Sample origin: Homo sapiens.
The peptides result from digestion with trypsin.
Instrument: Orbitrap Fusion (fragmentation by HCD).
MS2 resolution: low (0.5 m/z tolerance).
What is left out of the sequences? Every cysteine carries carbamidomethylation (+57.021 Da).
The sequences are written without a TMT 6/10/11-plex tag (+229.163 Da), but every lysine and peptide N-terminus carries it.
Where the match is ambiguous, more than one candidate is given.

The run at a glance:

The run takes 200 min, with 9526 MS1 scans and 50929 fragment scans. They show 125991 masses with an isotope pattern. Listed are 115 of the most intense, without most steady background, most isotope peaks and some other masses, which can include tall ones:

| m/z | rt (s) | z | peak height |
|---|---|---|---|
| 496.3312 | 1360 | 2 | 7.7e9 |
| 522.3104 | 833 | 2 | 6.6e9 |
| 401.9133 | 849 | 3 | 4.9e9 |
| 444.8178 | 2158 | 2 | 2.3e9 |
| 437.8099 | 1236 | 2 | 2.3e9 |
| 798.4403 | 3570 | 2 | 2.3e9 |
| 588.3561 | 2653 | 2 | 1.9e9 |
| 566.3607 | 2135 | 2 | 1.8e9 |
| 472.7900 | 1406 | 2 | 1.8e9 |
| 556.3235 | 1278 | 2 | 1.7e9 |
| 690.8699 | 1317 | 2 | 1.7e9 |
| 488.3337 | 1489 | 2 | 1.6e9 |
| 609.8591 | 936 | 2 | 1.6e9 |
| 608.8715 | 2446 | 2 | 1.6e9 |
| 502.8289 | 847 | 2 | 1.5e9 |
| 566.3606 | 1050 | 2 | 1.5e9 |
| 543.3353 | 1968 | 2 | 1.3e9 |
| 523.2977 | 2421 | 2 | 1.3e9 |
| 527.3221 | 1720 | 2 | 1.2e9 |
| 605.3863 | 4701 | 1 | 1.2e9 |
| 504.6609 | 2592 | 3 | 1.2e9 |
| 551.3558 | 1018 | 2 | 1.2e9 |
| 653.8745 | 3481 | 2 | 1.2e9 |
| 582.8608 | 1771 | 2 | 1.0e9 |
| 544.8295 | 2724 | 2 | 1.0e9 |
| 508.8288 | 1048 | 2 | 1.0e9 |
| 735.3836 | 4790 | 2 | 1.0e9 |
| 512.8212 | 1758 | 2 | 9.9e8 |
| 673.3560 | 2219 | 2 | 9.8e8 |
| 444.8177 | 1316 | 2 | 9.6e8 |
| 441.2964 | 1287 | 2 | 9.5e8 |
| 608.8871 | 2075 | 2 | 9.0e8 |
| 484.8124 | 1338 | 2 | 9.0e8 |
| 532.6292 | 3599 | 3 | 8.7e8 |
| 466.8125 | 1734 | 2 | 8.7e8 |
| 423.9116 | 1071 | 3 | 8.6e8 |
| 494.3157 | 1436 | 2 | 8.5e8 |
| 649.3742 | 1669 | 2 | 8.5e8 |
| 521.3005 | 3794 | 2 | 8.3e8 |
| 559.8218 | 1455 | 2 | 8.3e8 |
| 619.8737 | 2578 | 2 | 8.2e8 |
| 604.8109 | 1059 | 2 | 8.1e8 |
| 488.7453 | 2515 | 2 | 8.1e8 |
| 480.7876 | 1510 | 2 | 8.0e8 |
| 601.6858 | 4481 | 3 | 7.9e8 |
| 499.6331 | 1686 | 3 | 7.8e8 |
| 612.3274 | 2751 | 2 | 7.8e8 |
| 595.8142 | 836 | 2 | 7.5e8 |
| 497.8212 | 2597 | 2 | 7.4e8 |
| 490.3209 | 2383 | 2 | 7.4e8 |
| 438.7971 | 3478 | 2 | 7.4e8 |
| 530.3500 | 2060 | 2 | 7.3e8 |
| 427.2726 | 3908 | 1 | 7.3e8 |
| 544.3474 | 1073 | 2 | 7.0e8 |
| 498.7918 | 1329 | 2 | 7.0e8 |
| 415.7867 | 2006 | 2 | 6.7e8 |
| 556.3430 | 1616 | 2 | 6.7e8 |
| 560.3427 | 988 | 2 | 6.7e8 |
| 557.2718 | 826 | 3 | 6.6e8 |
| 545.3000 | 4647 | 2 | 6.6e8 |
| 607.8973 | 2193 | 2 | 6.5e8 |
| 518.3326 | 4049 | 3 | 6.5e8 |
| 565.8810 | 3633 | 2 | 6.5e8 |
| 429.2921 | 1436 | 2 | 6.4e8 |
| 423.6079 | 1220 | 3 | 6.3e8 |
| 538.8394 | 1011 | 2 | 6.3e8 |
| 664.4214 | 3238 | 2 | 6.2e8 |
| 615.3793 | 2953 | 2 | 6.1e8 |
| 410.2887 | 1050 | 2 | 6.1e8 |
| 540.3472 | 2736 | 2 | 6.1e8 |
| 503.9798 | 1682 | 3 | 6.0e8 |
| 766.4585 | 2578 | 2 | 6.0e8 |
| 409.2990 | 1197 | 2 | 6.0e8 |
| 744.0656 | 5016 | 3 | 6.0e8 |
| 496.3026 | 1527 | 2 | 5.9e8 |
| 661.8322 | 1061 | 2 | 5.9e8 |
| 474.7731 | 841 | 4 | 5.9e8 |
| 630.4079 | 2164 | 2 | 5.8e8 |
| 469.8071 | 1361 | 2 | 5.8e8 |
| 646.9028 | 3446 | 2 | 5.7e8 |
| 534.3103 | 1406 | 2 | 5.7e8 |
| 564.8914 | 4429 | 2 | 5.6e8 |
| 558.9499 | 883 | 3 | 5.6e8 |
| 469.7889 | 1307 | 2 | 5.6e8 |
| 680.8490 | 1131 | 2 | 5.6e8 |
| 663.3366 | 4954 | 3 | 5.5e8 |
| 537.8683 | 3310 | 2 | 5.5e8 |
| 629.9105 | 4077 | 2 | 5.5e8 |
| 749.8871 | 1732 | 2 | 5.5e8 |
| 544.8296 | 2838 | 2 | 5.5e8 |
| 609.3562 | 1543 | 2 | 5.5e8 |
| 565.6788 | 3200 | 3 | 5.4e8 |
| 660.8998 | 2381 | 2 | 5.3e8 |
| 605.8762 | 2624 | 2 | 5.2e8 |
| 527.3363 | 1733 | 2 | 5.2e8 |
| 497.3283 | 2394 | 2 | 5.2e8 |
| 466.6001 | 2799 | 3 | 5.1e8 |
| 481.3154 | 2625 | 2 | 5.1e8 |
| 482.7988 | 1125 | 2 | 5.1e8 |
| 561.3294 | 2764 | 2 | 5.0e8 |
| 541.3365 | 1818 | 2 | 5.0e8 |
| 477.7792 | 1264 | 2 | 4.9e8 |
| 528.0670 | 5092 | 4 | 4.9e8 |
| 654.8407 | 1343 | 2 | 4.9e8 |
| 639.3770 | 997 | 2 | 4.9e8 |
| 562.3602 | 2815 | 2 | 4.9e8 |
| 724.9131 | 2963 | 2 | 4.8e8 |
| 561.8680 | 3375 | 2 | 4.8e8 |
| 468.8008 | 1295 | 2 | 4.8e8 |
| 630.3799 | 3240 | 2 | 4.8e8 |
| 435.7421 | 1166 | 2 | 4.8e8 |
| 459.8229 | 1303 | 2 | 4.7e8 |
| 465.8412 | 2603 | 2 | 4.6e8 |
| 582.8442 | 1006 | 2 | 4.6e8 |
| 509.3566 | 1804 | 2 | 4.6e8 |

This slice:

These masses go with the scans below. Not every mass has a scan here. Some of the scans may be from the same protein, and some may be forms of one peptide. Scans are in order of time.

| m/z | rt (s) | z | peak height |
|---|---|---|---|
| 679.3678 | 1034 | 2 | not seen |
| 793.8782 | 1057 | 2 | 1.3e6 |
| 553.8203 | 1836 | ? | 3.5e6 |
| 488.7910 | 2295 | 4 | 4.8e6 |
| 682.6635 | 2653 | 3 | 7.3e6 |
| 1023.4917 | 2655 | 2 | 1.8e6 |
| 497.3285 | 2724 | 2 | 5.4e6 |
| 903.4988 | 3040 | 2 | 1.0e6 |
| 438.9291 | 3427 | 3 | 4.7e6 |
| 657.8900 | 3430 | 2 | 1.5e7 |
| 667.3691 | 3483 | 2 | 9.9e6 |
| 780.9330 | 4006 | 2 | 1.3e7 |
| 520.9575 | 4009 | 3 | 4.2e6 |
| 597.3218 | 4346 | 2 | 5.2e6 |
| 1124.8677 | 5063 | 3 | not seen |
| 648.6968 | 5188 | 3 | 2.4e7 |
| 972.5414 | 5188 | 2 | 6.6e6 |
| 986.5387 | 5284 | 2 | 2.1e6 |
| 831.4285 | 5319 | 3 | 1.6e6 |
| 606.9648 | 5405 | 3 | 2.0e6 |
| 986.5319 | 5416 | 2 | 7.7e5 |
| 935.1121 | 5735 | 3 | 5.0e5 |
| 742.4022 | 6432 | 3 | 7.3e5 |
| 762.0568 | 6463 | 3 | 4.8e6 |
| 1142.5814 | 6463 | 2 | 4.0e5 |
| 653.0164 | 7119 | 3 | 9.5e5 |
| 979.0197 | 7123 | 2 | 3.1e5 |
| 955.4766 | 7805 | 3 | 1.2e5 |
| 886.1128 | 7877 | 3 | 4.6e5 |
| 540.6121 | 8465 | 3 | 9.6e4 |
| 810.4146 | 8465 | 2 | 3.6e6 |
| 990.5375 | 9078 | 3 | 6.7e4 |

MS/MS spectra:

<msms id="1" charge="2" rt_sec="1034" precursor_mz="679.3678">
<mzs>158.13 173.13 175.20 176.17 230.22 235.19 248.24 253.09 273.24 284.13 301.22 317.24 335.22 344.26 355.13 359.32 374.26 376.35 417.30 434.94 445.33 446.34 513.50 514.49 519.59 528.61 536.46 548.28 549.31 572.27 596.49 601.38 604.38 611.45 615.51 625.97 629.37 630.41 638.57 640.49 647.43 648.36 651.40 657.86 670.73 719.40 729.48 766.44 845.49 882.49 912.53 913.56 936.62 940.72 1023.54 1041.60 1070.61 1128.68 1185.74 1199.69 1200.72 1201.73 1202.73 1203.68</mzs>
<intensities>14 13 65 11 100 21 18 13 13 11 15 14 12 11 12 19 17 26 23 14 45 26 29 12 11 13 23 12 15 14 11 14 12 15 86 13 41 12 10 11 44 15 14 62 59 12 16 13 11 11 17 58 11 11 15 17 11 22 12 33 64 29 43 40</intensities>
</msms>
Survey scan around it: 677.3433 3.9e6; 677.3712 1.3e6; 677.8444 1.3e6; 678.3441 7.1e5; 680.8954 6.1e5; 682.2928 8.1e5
Ion assignments: 158.13 = y1-17, 175.20 = y1, 317.24 = b1, 374.26 = b2, 417.30 = a3, 445.33 = b3, 446.34 = y4, 601.38 = a5, 611.45 = b5-18, 629.37 = b5, 630.41 = b5 M+1, 670.73 = precursor-18^2+, 729.48 = y7, 912.53 = b8, 913.56 = y9, 1023.54 = y11-18, 1041.60 = y11, 1070.61 = b10
Proposed peptide: SGAPSPGEASLR (confidence 99%)
From: Isoform 6 of Spermatogenesis-associated protein 13 (SPATA13, Q96N96-6)

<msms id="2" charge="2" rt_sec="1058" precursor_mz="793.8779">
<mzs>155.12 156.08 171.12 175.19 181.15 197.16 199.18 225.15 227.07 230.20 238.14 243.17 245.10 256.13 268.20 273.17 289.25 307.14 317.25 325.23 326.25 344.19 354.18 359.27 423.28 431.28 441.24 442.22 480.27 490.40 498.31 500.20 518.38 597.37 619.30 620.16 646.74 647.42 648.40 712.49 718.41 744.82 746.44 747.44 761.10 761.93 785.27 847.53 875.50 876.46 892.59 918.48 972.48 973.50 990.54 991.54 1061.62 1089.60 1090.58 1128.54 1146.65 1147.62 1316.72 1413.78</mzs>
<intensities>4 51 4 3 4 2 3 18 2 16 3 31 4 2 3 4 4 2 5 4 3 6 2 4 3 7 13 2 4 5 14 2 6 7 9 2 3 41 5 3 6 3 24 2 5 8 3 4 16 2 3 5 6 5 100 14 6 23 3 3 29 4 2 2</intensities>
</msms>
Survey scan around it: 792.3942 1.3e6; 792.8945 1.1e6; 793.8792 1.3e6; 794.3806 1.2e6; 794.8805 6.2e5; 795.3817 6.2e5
Ion assignments: 156.08 = y1, 225.15 = y2-18, 243.17 = y2, 289.25 = a1, 317.25 = b1, 344.19 = y3, 423.28 = y4-18, 431.28 = b2, 441.24 = y4, 442.22 = y4 M+1, 480.27 = y5-18, 490.40 = a3, 498.31 = y5, 518.38 = b3, 597.37 = y6, 619.30 = a4, 647.42 = b4, 648.40 = b4 M+1, 712.49 = y7, 718.41 = a5, 746.44 = b5, 747.44 = b5 M+1, 847.53 = a6, 875.50 = b6, 876.46 = b6 M+1, 972.48 = b7-18, 990.54 = b7, 991.54 = b7 M+1, 1061.62 = a8, 1089.60 = b8, 1090.58 = b8 M+1, 1128.54 = b9-18, 1146.65 = b9, 1147.62 = b9 M+1, 1316.72 = a11, 1413.78 = b12-18
Proposed peptide: SNSEVEDVGPTSH (confidence 99%)
From: Probable ATP-dependent RNA helicase DDX10 (DDX10, Q13206)

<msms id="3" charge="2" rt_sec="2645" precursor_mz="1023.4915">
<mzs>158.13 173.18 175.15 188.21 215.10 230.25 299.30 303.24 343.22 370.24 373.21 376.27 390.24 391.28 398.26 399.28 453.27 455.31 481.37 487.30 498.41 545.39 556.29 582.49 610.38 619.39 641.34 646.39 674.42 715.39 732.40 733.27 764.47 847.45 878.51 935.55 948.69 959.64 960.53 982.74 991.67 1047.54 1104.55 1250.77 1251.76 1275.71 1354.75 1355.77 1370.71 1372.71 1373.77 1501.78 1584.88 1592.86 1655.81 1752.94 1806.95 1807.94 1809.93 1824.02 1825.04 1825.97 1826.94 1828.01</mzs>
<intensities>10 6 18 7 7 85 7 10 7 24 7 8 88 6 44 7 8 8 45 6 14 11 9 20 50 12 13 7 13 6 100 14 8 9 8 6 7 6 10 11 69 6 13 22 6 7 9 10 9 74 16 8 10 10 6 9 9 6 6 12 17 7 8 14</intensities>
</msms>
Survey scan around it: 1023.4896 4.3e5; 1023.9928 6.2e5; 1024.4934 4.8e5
Ion assignments: 158.13 = y1-17, 175.15 = y1, 215.10 = y2-17, 299.30 = a1, 303.24 = y3, 370.24 = a2, 373.21 = y4-17, 390.24 = y4, 391.28 = y4 M+1, 398.26 = b2, 399.28 = b2 M+1, 487.30 = y5-18, 545.39 = b3, 619.39 = y7, 646.39 = a4, 674.42 = b4, 715.39 = y8-17, 732.40 = y8, 733.27 = y8 M+1, 847.45 = y9, 960.53 = y10, 1047.54 = y11, 1104.55 = y12, 1275.71 = y14, 1354.75 = y15-18, 1372.71 = y15, 1373.77 = y15 M+1, 1501.78 = y16
Proposed peptide: PAM[Oxidation]EPGNGSLDLGGDSAGR (confidence 99%)
From: Heterogeneous nuclear ribonucleoprotein U (HNRNPU, Q00839)

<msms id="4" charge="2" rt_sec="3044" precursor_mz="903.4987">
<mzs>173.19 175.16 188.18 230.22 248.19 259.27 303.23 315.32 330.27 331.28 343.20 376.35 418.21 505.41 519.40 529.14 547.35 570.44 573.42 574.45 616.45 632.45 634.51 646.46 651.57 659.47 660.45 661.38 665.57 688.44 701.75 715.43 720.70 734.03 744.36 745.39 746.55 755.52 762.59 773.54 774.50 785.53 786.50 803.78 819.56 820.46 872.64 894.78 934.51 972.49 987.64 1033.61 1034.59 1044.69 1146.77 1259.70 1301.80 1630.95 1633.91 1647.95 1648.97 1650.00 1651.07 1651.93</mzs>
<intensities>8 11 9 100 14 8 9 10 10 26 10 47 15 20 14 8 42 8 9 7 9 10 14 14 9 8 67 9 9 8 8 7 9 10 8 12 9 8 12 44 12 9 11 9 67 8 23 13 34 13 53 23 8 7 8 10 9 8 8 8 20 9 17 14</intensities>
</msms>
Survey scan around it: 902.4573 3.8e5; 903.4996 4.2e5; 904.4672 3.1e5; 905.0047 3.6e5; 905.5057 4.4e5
Ion assignments: 303.23 = a1, 331.28 = b1, 376.35 = y1, 418.21 = b2, 505.41 = y2, 519.40 = a3, 547.35 = b3, 616.45 = y3-18, 632.45 = a4, 634.51 = y3, 660.45 = b4, 661.38 = b4 M+1, 744.36 = y4-18, 745.39 = y4-17 or a5, 755.52 = b5-18, 762.59 = y4, 773.54 = b5, 774.50 = b5 M+1, 819.56 = y5, 820.46 = y5 M+1, 872.64 = b6, 894.78 = precursor-18^2+, 934.51 = y6, 987.64 = b7, 1033.61 = y7, 1034.59 = y7 M+1, 1044.69 = b8, 1146.77 = y8, 1259.70 = y9, 1301.80 = b10
Proposed peptide: TSELIVDGQEEK (confidence 99%)
From: Sodium-dependent neutral amino acid transporter B(0)AT2 (SLC6A15, Q9H2J7)

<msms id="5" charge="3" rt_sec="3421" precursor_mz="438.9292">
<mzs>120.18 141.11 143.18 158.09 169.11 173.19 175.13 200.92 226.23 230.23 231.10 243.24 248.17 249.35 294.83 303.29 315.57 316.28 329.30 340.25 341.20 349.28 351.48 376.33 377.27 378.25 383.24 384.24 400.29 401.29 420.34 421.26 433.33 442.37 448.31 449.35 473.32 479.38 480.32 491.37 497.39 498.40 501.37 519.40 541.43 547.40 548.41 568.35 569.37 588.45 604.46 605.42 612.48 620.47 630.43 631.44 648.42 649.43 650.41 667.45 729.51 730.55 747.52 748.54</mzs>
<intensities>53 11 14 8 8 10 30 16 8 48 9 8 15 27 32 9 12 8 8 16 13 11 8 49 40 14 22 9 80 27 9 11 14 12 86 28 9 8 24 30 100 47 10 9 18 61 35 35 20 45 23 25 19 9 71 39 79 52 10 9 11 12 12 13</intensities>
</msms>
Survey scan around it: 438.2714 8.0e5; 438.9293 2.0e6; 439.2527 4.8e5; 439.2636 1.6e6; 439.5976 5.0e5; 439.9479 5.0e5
Ion assignments: 120.18 = imm F, 158.09 = y1-17, 175.13 = y1, 249.35 = y5^2+, 303.29 = y3, 349.28 = a1, 383.24 = y4-17, 400.29 = y4, 401.29 = y4 M+1, 420.34 = a2, 448.31 = b2, 449.35 = b2 M+1, 480.32 = y5-17, 497.39 = y5, 519.40 = a3, 547.40 = b3, 568.35 = y6, 620.47 = a4, 630.43 = b4-18, 648.42 = b4, 667.45 = y7, 729.51 = b5-18, 747.52 = b5
Proposed peptide: FAVTVAPPGAR (confidence 99%)
From: Heterogeneous nuclear ribonucleoprotein U (HNRNPU, Q00839)

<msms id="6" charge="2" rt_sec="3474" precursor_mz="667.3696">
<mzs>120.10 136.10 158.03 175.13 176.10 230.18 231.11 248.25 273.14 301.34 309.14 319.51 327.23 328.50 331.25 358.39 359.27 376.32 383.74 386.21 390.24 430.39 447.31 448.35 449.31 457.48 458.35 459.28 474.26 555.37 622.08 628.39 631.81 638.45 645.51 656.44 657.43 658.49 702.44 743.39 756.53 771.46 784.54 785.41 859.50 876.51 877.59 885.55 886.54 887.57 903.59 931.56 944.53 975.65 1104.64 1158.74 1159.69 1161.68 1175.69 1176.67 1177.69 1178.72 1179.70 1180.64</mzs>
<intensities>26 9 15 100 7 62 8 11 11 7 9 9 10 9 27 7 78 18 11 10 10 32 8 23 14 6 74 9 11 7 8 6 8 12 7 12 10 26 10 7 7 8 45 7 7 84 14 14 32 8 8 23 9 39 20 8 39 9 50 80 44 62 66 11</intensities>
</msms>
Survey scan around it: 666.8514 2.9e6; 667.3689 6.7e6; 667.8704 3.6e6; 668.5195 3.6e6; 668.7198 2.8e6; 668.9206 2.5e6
Ion assignments: 120.10 = imm F, 175.13 = y1, 273.14 = y2-17, 331.25 = a1, 359.27 = b1, 386.21 = y3-17, 390.24 = y6^2+, 430.39 = a2, 458.35 = b2, 459.28 = b2 M+1, 555.37 = b3, 628.39 = a4, 638.45 = b4-18, 656.44 = b4, 658.49 = precursor-18^2+, 756.53 = a5, 784.54 = b5, 785.41 = b5 M+1, 859.50 = y7-17, 876.51 = y7, 877.59 = y7 M+1, 903.59 = a6, 931.56 = b6, 975.65 = y8, 1159.69 = b8
Proposed peptide: EVPTQFLDR (confidence 99%)
From: Probable ATP-dependent RNA helicase DDX10 (DDX10, Q13206)

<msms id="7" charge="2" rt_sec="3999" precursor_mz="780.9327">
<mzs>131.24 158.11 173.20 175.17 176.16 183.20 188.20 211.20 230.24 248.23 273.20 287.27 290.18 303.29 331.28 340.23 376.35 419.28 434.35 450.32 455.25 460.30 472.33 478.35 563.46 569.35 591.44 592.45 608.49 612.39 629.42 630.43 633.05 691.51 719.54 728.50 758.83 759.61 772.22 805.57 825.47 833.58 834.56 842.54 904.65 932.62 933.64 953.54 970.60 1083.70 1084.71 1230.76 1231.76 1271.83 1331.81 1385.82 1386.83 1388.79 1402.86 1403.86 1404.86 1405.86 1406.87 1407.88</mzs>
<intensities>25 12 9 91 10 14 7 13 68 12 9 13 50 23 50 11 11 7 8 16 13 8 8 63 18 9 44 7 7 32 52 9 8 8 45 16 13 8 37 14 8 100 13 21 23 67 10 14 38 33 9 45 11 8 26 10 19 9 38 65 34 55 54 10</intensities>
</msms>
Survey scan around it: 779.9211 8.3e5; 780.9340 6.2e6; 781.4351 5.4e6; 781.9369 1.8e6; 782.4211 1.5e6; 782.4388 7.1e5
Ion assignments: 158.11 = y1-17, 175.17 = y1, 273.20 = y2-17, 290.18 = y2, 303.29 = a1, 331.28 = b1, 419.28 = y3, 450.32 = a2, 460.30 = b2-18, 478.35 = b2, 563.46 = a3, 591.44 = b3, 592.45 = b3 M+1, 612.39 = y5-17, 629.42 = y5, 630.43 = y5 M+1, 691.51 = a4, 719.54 = b4, 728.50 = y6, 772.22 = precursor-18^2+, 805.57 = a5, 825.47 = y7-17, 833.58 = b5, 834.56 = b5 M+1, 842.54 = y7, 904.65 = a6, 932.62 = b6, 933.64 = b6 M+1, 953.54 = y8-17, 970.60 = y8, 1083.70 = y9, 1084.71 = y9 M+1, 1230.76 = y10, 1231.76 = y10 M+1, 1271.83 = b9, 1386.83 = b10
Proposed peptide: TFIQNVPLEDR (confidence 99%)
From: Heterogeneous nuclear ribonucleoprotein U (HNRNPU, Q00839)

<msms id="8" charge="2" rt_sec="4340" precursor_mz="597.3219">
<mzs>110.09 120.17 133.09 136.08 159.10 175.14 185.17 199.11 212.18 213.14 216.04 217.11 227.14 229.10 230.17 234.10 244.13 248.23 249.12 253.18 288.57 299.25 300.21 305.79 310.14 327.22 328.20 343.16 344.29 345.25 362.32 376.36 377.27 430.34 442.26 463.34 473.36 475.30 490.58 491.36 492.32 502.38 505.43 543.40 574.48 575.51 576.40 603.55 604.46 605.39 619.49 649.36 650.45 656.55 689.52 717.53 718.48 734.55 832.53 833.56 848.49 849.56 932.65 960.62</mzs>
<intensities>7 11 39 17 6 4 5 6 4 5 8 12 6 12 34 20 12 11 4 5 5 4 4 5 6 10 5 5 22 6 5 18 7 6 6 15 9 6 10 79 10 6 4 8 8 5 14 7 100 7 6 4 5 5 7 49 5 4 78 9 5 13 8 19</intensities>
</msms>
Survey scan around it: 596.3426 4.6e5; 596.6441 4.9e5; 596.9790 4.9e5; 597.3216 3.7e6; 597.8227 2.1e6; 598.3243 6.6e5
Ion assignments: 120.17 = imm F, 133.09 = y1, 217.11 = y2-17, 234.10 = y2, 344.29 = b1, 362.32 = y3, 463.34 = a2, 473.36 = b2-18, 491.36 = b2, 492.32 = b2 M+1, 576.40 = a3, 604.46 = b3, 605.39 = b3 M+1, 689.52 = a4, 717.53 = b4, 718.48 = b4 M+1, 832.53 = b5, 833.56 = b5 M+1, 932.65 = a6, 960.62 = b6
Proposed peptide: NFILDQTN (confidence 99%)
From: Heterogeneous nuclear ribonucleoprotein U (HNRNPU, Q00839)

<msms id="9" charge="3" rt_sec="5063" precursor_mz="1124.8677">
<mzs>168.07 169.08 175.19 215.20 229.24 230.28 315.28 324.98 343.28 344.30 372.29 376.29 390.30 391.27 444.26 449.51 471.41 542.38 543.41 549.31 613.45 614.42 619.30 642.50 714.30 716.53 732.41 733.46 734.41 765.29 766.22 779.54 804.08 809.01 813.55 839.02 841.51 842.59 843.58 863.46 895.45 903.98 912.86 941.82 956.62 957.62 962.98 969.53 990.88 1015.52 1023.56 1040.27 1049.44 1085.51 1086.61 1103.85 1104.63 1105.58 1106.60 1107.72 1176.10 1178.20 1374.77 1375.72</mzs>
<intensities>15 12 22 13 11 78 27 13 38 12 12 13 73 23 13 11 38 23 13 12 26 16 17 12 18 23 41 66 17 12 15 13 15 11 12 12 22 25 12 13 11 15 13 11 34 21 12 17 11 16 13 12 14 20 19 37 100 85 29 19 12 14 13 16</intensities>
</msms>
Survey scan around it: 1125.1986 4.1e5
Relative to scan 3, this peptide measures about 1326.61 Da heavier. The peaks in common include that scan's y1, y4, y7, y8 and y12.
Ion assignments: 175.19 = y1, 215.20 = y2-17, 315.28 = a1, 343.28 = b1, 372.29 = y4-18, 390.30 = y4, 391.27 = y4 M+1, 471.41 = b2, 542.38 = b3, 613.45 = b4, 619.30 = y7, 732.41 = y8, 813.55 = a6, 841.51 = b6, 956.62 = b7, 957.62 = b7 M+1, 1040.27 = b18-18^2+, 1085.51 = b8, 1104.63 = y12, 1105.58 = y12 M+1
Proposed peptide: LQAALDDEEAGGRPAM[Oxidation]EPGN[Deamidated]GSLDLGGDSAGR (confidence 85%)
From: Heterogeneous nuclear ribonucleoprotein U (HNRNPU, Q00839)

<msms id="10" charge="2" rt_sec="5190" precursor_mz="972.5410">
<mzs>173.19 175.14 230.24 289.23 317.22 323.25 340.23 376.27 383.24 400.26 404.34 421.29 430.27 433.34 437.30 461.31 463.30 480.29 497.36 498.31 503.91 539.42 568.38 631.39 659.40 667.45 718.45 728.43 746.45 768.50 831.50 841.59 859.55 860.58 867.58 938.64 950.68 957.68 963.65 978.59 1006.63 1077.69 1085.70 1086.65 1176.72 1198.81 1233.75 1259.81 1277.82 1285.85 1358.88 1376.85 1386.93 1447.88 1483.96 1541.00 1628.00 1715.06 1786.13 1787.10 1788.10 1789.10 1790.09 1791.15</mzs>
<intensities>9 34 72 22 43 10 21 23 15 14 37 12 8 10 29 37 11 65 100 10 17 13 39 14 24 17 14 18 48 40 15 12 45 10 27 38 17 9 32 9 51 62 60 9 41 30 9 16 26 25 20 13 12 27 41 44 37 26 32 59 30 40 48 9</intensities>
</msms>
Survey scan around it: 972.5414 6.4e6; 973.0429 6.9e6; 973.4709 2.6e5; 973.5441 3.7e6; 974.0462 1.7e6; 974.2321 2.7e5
Compared with scan 5, this peptide measures about 629.30 Da heavier. The peaks in common include scan 5's y1, y4, y5, y6 and y7. Moved by the same mass: that scan's b2 to 1077.69 (b9 here), b3 to 1176.72 (b10 here), b4 to 1277.82 (b11 here), b5 to 1376.85 (b12 here).
Ion assignments: 175.14 = y1, 289.23 = a1, 317.22 = b1, 376.27 = a2, 383.24 = y4-17, 400.26 = y4, 404.34 = b2, 433.34 = a3, 461.31 = b3, 480.29 = y5-17, 497.36 = y5, 498.31 = y5 M+1, 568.38 = y6, 631.39 = a5, 659.40 = b5, 667.45 = y7, 718.45 = a6, 728.43 = b6-18, 746.45 = b6, 768.50 = y8, 831.50 = a7, 841.59 = b7-18, 859.55 = b7, 860.58 = b7 M+1, 867.58 = y9, 938.64 = y10, 963.65 = precursor-18^2+, 978.59 = a8, 1006.63 = b8, 1077.69 = b9, 1085.70 = y11, 1086.65 = y11 M+1, 1176.72 = b10, 1198.81 = y12, 1259.81 = b11-18, 1277.82 = b11, 1285.85 = y13, 1358.88 = b12-18, 1376.85 = b12, 1386.93 = y14, 1447.88 = b13, 1483.96 = y15, 1541.00 = y16, 1628.00 = y17
Proposed peptide: SSGPTSLFAVTVAPPGAR (confidence 99%)
From: Heterogeneous nuclear ribonucleoprotein U (HNRNPU, Q00839)

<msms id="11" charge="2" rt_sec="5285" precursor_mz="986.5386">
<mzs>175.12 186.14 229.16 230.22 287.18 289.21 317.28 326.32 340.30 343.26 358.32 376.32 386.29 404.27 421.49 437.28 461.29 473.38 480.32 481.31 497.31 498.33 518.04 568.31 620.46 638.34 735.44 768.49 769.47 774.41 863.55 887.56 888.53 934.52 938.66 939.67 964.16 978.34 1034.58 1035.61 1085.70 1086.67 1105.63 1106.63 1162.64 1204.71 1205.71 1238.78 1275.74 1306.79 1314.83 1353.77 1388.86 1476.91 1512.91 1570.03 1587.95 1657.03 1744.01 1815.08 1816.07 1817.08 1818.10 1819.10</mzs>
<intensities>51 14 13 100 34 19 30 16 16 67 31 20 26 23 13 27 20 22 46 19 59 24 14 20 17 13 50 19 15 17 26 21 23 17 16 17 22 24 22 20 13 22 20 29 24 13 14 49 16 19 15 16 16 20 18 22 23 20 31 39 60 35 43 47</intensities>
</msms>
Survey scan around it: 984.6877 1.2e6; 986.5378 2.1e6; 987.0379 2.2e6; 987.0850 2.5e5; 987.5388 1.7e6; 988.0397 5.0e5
Relative to scan 10, this peptide measures about 28.00 Da heavier. The peaks in common include that scan's b2, b3, y1, y5, y6, y8, y10 and y11. Moved by the same mass: scan 10's b6 to 774.41, b7 to 887.56, b8 to 1034.58, b9 to 1105.63, b10 to 1204.71.
Ion assignments: 175.12 = y1, 229.16 = y2-17, 289.21 = a1, 317.28 = b1, 376.32 = a2, 386.29 = b2-18, 404.27 = b2, 461.29 = b3, 480.32 = y5-17, 481.31 = y5-17 M+1, 497.31 = y5, 498.33 = y5 M+1, 568.31 = y6, 768.49 = y8, 774.41 = b6, 887.56 = b7, 938.66 = y10, 1034.58 = b8, 1085.70 = y11, 1105.63 = b9, 1204.71 = b10
Proposed peptide: SSGPTS[Formyl]LFAVTVAPPGAR (confidence 60%); alternatively SSGPT[Formyl]SLFAVTVAPPGAR (confidence 30%)
Too few site-determining ions to place the modification firmly.
From: Heterogeneous nuclear ribonucleoprotein U (HNRNPU, Q00839)

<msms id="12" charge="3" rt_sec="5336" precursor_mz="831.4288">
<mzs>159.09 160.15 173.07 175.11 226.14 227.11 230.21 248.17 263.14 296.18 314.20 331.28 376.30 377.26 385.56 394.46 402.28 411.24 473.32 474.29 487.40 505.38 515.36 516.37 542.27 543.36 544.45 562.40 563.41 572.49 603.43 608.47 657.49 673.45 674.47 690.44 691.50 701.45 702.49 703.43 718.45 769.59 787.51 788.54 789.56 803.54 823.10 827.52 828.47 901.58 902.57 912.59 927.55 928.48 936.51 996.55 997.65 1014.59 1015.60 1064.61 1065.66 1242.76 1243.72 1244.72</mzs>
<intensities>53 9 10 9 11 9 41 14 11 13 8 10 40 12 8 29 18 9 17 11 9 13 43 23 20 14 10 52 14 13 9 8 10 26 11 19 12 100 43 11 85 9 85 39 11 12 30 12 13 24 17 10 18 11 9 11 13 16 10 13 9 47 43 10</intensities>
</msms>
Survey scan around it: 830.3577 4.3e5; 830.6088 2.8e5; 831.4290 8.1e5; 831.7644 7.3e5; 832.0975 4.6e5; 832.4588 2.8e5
Ion assignments: 159.09 = imm W, 331.28 = b1, 376.30 = y1, 377.26 = y1 M+1, 394.46 = y5^2+, 402.28 = b2, 487.40 = a3 or y2-18, 505.38 = y2, 515.36 = b3, 562.40 = y3, 563.41 = y3 M+1, 572.49 = b4, 673.45 = y4-17 or a5, 690.44 = y4, 701.45 = b5, 702.49 = b5 M+1, 787.51 = y5, 788.54 = y5 M+1, 901.58 = y6, 902.57 = y6 M+1, 927.55 = b7, 928.48 = b7 M+1, 996.55 = b8-18, 1014.59 = b8, 1015.60 = b8 M+1, 1064.61 = y7, 1065.66 = y7 M+1, 1242.76 = b10, 1243.72 = b10 M+1
Proposed peptide: TAIGEPESIDWYNPQGEK (confidence 99%)
From: Neural cell adhesion molecule 2 (NCAM2, O15394)

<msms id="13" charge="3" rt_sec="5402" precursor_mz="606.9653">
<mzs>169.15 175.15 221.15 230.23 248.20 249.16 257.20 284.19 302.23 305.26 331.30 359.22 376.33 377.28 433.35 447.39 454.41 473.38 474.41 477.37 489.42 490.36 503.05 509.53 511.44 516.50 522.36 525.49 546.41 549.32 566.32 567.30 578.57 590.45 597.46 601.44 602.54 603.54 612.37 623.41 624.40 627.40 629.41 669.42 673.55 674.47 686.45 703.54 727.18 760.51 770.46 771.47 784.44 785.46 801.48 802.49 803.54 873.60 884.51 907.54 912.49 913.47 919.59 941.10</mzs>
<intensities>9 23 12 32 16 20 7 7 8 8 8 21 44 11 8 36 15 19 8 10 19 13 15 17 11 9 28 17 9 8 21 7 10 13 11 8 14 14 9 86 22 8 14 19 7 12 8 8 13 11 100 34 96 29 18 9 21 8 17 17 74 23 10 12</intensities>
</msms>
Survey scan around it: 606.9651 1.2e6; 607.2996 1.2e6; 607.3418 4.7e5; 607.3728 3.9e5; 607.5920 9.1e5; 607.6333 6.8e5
Ion assignments: 175.15 = y1, 305.26 = y2-17, 331.30 = a1, 359.22 = b1, 454.41 = y7^2+, 522.36 = b2, 525.49 = b6^2+, 549.32 = y4-17, 566.32 = y4, 567.30 = y4 M+1, 623.41 = y5, 624.40 = y5 M+1, 627.40 = b8^2+, 669.42 = b3, 770.46 = y6, 771.47 = y6 M+1, 784.44 = b4, 785.46 = b4 M+1, 884.51 = a5, 907.54 = y7, 912.49 = b5, 913.47 = b5 M+1
Proposed peptide: EYFDQHFGPFFR (confidence 99%)
From: NPC intracellular cholesterol transporter 1 (NPC1, O15118)

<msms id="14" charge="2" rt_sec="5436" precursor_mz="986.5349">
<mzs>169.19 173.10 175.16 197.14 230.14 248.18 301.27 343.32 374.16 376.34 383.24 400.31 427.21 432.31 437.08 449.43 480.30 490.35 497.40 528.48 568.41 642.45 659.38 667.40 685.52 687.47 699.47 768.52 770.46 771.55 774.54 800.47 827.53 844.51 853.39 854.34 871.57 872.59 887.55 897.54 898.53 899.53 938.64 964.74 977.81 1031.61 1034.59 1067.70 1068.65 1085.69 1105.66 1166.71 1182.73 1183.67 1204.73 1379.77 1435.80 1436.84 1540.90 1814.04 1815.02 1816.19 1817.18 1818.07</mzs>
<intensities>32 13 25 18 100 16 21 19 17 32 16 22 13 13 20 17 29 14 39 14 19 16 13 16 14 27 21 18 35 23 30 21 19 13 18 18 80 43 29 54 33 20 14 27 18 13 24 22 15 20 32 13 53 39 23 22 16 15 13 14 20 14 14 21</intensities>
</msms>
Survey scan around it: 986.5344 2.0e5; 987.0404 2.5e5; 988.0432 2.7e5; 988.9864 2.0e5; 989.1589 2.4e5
Ion assignments: 175.16 = y1, 383.24 = y4-17, 400.31 = y4, 432.31 = b2, 480.30 = y5-17, 497.40 = y5, 568.41 = y6 or b4-18, 659.38 = a5, 667.40 = y7, 687.47 = b5, 768.52 = y8, 774.54 = b6, 887.55 = b7, 938.64 = y10, 977.81 = precursor-18^2+, 1034.59 = b8, 1067.70 = y11-18, 1085.69 = y11, 1105.66 = b9, 1204.73 = b10, 1540.90 = y16
Proposed peptide: S[Formyl]SGPTSLFAVTVAPPGAR (confidence 45%); alternatively SS[Formyl]GPTSLFAVTVAPPGAR (confidence 35%); alternatively SSGPTS[Formyl]LFAVTVAPPGAR (confidence 5%)
Too few site-determining ions to place the modification firmly.
From: Heterogeneous nuclear ribonucleoprotein U (HNRNPU, Q00839)

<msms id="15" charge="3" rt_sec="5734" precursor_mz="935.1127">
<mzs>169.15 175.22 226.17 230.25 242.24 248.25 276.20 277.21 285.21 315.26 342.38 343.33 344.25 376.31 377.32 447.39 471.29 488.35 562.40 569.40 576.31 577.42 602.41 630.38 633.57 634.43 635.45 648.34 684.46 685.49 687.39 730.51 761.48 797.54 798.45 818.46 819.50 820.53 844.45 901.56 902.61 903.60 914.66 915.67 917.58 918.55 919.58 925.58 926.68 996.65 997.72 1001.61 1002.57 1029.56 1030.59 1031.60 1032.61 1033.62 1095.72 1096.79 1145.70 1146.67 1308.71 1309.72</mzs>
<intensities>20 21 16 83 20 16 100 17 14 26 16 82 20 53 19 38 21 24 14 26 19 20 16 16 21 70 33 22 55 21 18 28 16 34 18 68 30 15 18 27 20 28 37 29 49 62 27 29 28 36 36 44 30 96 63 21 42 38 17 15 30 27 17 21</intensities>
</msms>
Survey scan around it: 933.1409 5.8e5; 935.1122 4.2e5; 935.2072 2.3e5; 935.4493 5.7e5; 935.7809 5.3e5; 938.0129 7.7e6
Ion assignments: 175.22 = y1, 276.20 = y2, 315.26 = a1, 343.33 = b1, 471.29 = y4-17, 488.35 = y4, 569.40 = b3, 630.38 = y5-18, 648.34 = y5, 684.46 = b4, 685.49 = b4 M+1, 761.48 = y6, 818.46 = y7, 819.50 = y7 M+1, 844.45 = b5, 901.56 = b6, 902.61 = b6 M+1, 917.58 = y8, 1029.56 = b7, 1030.59 = b7 M+1, 1032.61 = y9, 1145.70 = y10, 1146.67 = y10 M+1, 1308.71 = y11, 1309.72 = b11-18
Proposed peptide: LPEDCGQPGSGPAYLDVGLCPDTR (confidence 99%)
From: Cartilage intermediate layer protein 2 (CILP2, Q8IUL8)

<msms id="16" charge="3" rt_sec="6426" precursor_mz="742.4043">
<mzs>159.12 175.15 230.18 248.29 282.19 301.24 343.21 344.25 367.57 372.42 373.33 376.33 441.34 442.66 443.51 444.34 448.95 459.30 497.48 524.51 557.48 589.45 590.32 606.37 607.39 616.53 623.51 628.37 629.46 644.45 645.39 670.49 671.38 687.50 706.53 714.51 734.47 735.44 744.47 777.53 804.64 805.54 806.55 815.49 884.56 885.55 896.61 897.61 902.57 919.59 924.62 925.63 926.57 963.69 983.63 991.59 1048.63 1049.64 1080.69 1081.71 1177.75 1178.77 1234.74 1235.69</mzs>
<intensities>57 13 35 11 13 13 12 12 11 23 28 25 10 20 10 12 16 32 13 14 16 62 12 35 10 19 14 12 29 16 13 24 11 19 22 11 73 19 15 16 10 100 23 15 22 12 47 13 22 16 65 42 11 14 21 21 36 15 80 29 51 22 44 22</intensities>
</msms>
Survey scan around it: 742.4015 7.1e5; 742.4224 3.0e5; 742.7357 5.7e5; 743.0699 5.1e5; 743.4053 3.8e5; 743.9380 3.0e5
Ion assignments: 159.12 = imm W, 175.15 = y1, 230.18 = b3^2+, 301.24 = b1, 344.25 = a2, 372.42 = b2, 373.33 = y3, 441.34 = b3-18, 444.34 = y4, 448.95 = y8^2+, 459.30 = b3, 557.48 = y5, 589.45 = y11^2+, 606.37 = b4, 607.39 = b4 M+1, 670.49 = y6, 671.38 = y6 M+1, 706.53 = a5, 734.47 = b5, 735.44 = b5 M+1, 777.53 = a6, 805.54 = b6, 806.55 = b6 M+1, 896.61 = y8, 897.61 = y8 M+1, 983.63 = y9, 991.59 = b7, 1048.63 = b8, 1049.64 = b8 M+1, 1080.69 = y10, 1081.71 = y10 M+1, 1177.75 = y11, 1178.77 = y11 M+1, 1234.74 = y12, 1235.69 = y12 M+1
Proposed peptide: AASFQAWGPPSPELLAPTR (confidence 99%)
From: Cathepsin F (CTSF, Q9UBX1)

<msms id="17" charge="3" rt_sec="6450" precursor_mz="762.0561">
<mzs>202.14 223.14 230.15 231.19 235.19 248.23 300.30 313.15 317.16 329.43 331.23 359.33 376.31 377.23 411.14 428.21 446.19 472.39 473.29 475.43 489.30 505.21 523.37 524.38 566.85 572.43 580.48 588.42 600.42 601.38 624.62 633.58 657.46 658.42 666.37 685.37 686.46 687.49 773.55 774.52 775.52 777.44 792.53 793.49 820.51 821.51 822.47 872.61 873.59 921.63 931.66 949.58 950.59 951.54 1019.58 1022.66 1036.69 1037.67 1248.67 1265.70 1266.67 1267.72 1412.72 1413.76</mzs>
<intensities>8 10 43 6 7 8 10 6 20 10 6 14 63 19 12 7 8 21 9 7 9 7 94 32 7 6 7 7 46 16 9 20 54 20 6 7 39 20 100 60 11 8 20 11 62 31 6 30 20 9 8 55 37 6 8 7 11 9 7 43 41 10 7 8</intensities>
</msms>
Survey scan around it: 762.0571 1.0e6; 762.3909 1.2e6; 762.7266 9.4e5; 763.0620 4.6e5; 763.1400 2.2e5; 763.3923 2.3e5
Ion assignments: 329.43 = b4^2+, 331.23 = a1, 359.33 = b1, 376.31 = y1, 377.23 = y1 M+1, 472.39 = b2, 473.29 = b2 M+1, 475.43 = b6^2+, 523.37 = y2, 524.38 = y2 M+1, 566.85 = b8-18^2+, 572.43 = a3, 600.42 = b3, 601.38 = b3 M+1, 624.62 = b9-18^2+ or y8^2+, 633.58 = b9^2+, 657.46 = b4, 658.42 = b4 M+1, 686.46 = y3, 687.49 = y3 M+1, 773.55 = y4, 774.52 = y4 M+1, 792.53 = a5, 820.51 = b5, 821.51 = b5 M+1, 872.61 = y5, 873.59 = y5 M+1, 921.63 = a6, 931.66 = b6-18, 949.58 = b6, 950.59 = b6 M+1, 1019.58 = y6, 1036.69 = b7, 1037.67 = b7 M+1, 1248.67 = y8, 1265.70 = b9, 1266.67 = b9 M+1, 1412.72 = b10
Proposed peptide: ELQGYESNDFVSYFK (confidence 99%)
From: Scinderin (SCIN, Q9Y6U3)

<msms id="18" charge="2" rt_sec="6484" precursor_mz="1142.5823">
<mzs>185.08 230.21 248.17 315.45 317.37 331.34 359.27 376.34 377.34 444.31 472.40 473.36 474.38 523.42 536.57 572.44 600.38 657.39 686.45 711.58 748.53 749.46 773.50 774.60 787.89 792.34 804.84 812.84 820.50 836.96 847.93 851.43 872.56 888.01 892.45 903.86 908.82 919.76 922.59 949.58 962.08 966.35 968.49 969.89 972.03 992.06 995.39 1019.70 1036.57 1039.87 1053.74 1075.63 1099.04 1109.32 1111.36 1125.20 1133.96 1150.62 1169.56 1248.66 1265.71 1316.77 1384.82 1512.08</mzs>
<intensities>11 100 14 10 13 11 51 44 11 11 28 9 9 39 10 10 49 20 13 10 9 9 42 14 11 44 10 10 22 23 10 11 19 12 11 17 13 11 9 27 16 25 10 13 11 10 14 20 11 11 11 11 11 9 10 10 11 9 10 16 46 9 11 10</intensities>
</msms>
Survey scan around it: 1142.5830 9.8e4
Same neutral mass as scan 17, in a different charge state. Shared peaks include that scan's b9, y1, y2, y3, y4, y5, y6 and y8.
Ion assignments: 331.34 = a1, 359.27 = b1, 376.34 = y1, 377.34 = y1 M+1, 444.31 = a2, 472.40 = b2, 473.36 = b2 M+1, 523.42 = y2, 572.44 = a3, 600.38 = b3, 657.39 = b4, 686.45 = y3, 773.50 = y4, 774.60 = y4 M+1, 820.50 = b5, 872.56 = y5, 949.58 = b6, 1019.70 = y6, 1036.57 = b7, 1150.62 = b8, 1248.66 = y8, 1265.71 = b9
Proposed peptide: ELQGYESNDFVSYFK (confidence 99%)
From: Scinderin (SCIN, Q9Y6U3)

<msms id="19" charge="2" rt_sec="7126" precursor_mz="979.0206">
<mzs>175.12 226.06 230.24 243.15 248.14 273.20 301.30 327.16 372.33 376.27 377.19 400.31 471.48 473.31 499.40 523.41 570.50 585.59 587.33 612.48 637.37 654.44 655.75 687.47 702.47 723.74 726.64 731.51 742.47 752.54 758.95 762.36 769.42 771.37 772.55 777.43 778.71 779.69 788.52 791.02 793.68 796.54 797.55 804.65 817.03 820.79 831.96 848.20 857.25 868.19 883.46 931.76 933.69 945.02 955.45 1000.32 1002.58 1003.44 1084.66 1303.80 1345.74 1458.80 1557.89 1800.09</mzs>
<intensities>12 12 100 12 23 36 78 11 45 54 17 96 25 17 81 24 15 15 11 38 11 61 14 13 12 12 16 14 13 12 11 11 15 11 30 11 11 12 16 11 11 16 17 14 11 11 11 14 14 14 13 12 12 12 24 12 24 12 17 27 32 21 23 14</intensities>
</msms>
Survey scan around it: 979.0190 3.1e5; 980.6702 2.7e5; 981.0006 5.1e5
Ion assignments: 273.20 = a1, 301.30 = b1, 372.33 = a2, 376.27 = y1, 377.19 = y1 M+1, 400.31 = b2, 471.48 = a3, 499.40 = b3, 523.41 = y2, 612.48 = b4, 637.37 = y3-17, 654.44 = y3, 752.54 = y4-17, 769.42 = y4, 772.55 = b5, 779.69 = y10^2+, 955.45 = y5, 1002.58 = b7, 1003.44 = b7 M+1, 1084.66 = y6, 1303.80 = b9, 1345.74 = y8, 1458.80 = y9, 1557.89 = y10
Proposed peptide: AVVICTEWDMFK (confidence 99%)
From: UDP-glucose 6-dehydrogenase (UGDH, O60701)

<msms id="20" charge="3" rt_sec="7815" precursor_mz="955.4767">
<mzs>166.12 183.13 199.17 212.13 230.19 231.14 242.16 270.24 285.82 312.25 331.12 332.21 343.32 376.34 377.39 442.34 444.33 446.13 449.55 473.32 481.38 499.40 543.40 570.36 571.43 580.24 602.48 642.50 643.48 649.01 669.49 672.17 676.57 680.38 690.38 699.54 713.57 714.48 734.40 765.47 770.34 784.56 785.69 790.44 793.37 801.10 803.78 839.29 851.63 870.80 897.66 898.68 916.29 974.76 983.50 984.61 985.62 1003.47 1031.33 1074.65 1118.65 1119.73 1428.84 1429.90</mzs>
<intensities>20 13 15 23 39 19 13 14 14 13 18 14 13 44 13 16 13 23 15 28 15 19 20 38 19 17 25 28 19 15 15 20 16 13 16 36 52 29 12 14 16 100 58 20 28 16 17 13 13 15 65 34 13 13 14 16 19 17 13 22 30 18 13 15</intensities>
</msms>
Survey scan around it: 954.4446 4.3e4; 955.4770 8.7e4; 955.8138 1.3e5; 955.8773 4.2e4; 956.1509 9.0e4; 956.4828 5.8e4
Ion assignments: 166.12 = y1, 343.32 = b1, 442.34 = b2, 543.40 = b3, 642.50 = b4, 713.57 = b5, 714.48 = b5 M+1, 770.34 = y6, 784.56 = b6, 785.69 = b6 M+1, 897.66 = b7, 898.68 = b7 M+1, 984.61 = b8, 1428.84 = b12
Proposed peptide: IVTVAAISQDSNPATPNVSTNMEEF (confidence 99%)
From: Transcription factor Sp4 (SP4, Q02446)

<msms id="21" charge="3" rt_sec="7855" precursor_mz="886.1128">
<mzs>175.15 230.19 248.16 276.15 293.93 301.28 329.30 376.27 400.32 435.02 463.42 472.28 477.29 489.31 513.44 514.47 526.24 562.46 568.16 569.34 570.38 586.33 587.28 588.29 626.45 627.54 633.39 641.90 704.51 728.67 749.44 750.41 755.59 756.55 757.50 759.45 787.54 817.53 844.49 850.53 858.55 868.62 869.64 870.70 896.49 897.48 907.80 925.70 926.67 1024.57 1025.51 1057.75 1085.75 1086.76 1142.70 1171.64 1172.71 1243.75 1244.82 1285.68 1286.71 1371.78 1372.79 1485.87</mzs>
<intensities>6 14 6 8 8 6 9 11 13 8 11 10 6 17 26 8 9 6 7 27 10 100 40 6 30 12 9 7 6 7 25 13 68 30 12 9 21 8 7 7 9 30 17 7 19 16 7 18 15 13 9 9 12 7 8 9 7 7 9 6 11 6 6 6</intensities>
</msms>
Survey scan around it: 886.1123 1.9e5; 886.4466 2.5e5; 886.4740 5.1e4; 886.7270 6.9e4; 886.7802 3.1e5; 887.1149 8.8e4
Ion assignments: 175.15 = y1, 293.93 = y5^2+, 301.28 = a1, 329.30 = b1, 400.32 = b2, 435.02 = b6^2+, 463.42 = b7^2+, 472.28 = y4-17, 489.31 = y4, 513.44 = b3, 514.47 = b3 M+1, 569.34 = y5-17, 570.38 = y5-17 M+1, 586.33 = y5, 587.28 = y5 M+1, 626.45 = b4, 627.54 = b4 M+1, 641.90 = b11-18^2+, 749.44 = y6, 750.41 = y6 M+1, 755.59 = b5, 756.55 = b5 M+1, 868.62 = b6, 869.64 = b6 M+1, 896.49 = y7, 907.80 = b7-18, 925.70 = b7, 1024.57 = y8, 1025.51 = y8 M+1, 1057.75 = a8, 1085.75 = b8, 1086.76 = b8 M+1, 1142.70 = b9, 1171.64 = y9, 1172.71 = y9 M+1, 1243.75 = b10, 1285.68 = y10, 1371.78 = b12, 1372.79 = b12 M+1, 1485.87 = b13
Proposed peptide: VALLELGCGTGANFQFYPPGCR (confidence 99%)
From: Thiol S-methyltransferase TMT1B (TMT1B, Q6UX53)

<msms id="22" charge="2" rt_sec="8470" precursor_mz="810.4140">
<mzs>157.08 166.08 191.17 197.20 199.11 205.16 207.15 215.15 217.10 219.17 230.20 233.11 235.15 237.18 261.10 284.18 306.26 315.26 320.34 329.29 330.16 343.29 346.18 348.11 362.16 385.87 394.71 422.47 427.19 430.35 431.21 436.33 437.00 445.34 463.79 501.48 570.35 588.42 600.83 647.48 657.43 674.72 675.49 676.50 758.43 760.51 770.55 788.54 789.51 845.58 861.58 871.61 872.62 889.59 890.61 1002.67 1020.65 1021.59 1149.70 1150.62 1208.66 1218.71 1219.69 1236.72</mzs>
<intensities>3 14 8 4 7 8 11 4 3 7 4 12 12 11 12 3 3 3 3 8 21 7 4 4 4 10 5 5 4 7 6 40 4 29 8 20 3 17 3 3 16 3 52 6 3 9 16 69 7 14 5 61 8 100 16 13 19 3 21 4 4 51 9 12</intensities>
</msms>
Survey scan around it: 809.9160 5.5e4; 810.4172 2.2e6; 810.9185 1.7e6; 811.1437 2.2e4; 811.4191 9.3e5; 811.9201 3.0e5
Ion assignments: 166.08 = y1, 219.17 = y2-18, 237.18 = y2, 315.26 = a1, 343.29 = b1, 430.35 = b2, 501.48 = b3, 570.35 = b4-18, 588.42 = b4, 647.48 = a5, 657.43 = b5-18, 675.49 = b5, 676.50 = b5 M+1, 760.51 = a6, 770.55 = b6-18, 788.54 = b6, 789.51 = b6 M+1, 861.58 = a7, 871.61 = b7-18, 872.62 = b7-18 M+1, 889.59 = b7, 890.61 = b7 M+1, 1002.67 = b8-18, 1020.65 = b8, 1021.59 = b8 M+1, 1149.70 = b9, 1150.62 = b9 M+1, 1208.66 = a10, 1218.71 = b10-18, 1219.69 = b10-18 M+1, 1236.72 = b10
Proposed peptide: LSASSLTMESFAF (confidence 99%)
From: Heterogeneous nuclear ribonucleoprotein U (HNRNPU, Q00839)

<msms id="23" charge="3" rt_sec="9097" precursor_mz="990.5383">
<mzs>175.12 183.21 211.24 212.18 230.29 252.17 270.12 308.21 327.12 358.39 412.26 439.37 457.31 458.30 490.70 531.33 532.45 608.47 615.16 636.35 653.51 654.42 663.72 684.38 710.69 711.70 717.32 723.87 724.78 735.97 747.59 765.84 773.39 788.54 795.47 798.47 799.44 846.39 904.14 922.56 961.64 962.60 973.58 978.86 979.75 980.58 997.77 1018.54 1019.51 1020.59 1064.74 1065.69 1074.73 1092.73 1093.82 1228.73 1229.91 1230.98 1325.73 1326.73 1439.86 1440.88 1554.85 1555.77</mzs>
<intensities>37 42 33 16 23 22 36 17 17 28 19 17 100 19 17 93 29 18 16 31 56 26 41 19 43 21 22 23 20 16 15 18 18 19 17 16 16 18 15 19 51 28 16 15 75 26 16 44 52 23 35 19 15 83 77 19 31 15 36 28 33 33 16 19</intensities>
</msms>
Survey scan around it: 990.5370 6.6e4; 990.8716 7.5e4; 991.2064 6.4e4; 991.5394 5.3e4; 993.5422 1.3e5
Ion assignments: 175.12 = y1, 358.39 = b1, 439.37 = b2-18, 457.31 = b2, 458.30 = b2 M+1, 531.33 = y5, 532.45 = y5 M+1, 615.16 = y12^2+, 653.51 = b4, 654.42 = b4 M+1, 663.72 = y13^2+, 710.69 = b5, 711.70 = b5 M+1, 717.32 = y7, 922.56 = b7, 961.64 = y9, 962.60 = y9 M+1, 979.75 = b8, 980.58 = b8 M+1, 1018.54 = y10, 1074.73 = b9-18, 1092.73 = b9, 1228.73 = y12, 1325.73 = y13, 1326.73 = y13 M+1, 1439.86 = y15, 1440.88 = y15 M+1, 1554.85 = y16, 1555.77 = y16 M+1
Proposed peptide: QVPVGPDGLPLLDGGPPLGPFADGALDR (confidence 99%)
From: Splicing regulator ARVCF (ARVCF, O00192)

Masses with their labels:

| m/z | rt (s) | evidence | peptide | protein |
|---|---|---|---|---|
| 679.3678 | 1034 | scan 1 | SGAPSPGEASLR | SPATA13 |
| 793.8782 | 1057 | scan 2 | SNSEVEDVGPTSH | DDX10 |
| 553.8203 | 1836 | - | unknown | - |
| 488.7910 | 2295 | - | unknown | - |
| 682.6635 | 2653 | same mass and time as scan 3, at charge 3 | PAM[Oxidation]EPGNGSLDLGGDSAGR | HNRNPU |
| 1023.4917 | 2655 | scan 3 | PAM[Oxidation]EPGNGSLDLGGDSAGR | HNRNPU |
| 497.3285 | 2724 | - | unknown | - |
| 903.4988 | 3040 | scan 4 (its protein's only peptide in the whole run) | TSELIVDGQEEK | SLC6A15 (rests on one peptide) |
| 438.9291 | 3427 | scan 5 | FAVTVAPPGAR | HNRNPU |
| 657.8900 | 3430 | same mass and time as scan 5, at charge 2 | FAVTVAPPGAR | HNRNPU |
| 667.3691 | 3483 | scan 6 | EVPTQFLDR | DDX10 |
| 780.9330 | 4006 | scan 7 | TFIQNVPLEDR | HNRNPU |
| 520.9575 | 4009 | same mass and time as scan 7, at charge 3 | TFIQNVPLEDR | HNRNPU |
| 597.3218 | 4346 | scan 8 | NFILDQTN | HNRNPU |
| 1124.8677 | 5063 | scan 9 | LQAALDDEEAGGRPAM[Oxidation]EPGN[Deamidated]GSLDLGGDSAGR | HNRNPU |
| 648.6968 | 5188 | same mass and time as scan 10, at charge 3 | SSGPTSLFAVTVAPPGAR | HNRNPU |
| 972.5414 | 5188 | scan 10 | SSGPTSLFAVTVAPPGAR | HNRNPU |
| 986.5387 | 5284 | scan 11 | SSGPTS[Formyl]LFAVTVAPPGAR (site uncertain) | HNRNPU |
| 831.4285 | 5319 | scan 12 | TAIGEPESIDWYNPQGEK | NCAM2 |
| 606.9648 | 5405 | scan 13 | EYFDQHFGPFFR | NPC1 |
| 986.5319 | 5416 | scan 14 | S[Formyl]SGPTSLFAVTVAPPGAR (site uncertain) | HNRNPU |
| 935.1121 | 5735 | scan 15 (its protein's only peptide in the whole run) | LPEDCGQPGSGPAYLDVGLCPDTR | CILP2 (rests on one peptide) |
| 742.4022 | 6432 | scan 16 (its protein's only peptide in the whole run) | AASFQAWGPPSPELLAPTR | CTSF (rests on one peptide) |
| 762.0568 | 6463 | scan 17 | ELQGYESNDFVSYFK | SCIN |
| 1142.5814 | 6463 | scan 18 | ELQGYESNDFVSYFK | SCIN |
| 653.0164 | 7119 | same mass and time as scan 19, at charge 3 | AVVICTEWDMFK | UGDH |
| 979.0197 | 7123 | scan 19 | AVVICTEWDMFK | UGDH |
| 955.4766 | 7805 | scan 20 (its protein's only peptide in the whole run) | IVTVAAISQDSNPATPNVSTNMEEF | SP4 (rests on one peptide) |
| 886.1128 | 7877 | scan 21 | VALLELGCGTGANFQFYPPGCR | TMT1B |
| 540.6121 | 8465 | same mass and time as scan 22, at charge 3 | LSASSLTMESFAF | HNRNPU |
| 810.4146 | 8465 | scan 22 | LSASSLTMESFAF | HNRNPU |
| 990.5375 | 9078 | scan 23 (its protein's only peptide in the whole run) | QVPVGPDGLPLLDGGPPLGPFADGALDR | ARVCF (rests on one peptide) |

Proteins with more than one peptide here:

- Scans 2 and 6: 2 peptides of Probable ATP-dependent RNA helicase DDX10 (DDX10, Q13206). These scans cover residues 618-626 and 829-841 of its 875 residues.
- Scans 3, 5, 7, 8, 9, 10, 11, 14 and 22: 7 peptides of Heterogeneous nuclear ribonucleoprotein U (HNRNPU, Q00839). These scans cover residues 38-69, 187-204, 306-318, 474-484 and 576-583 of its 825 residues.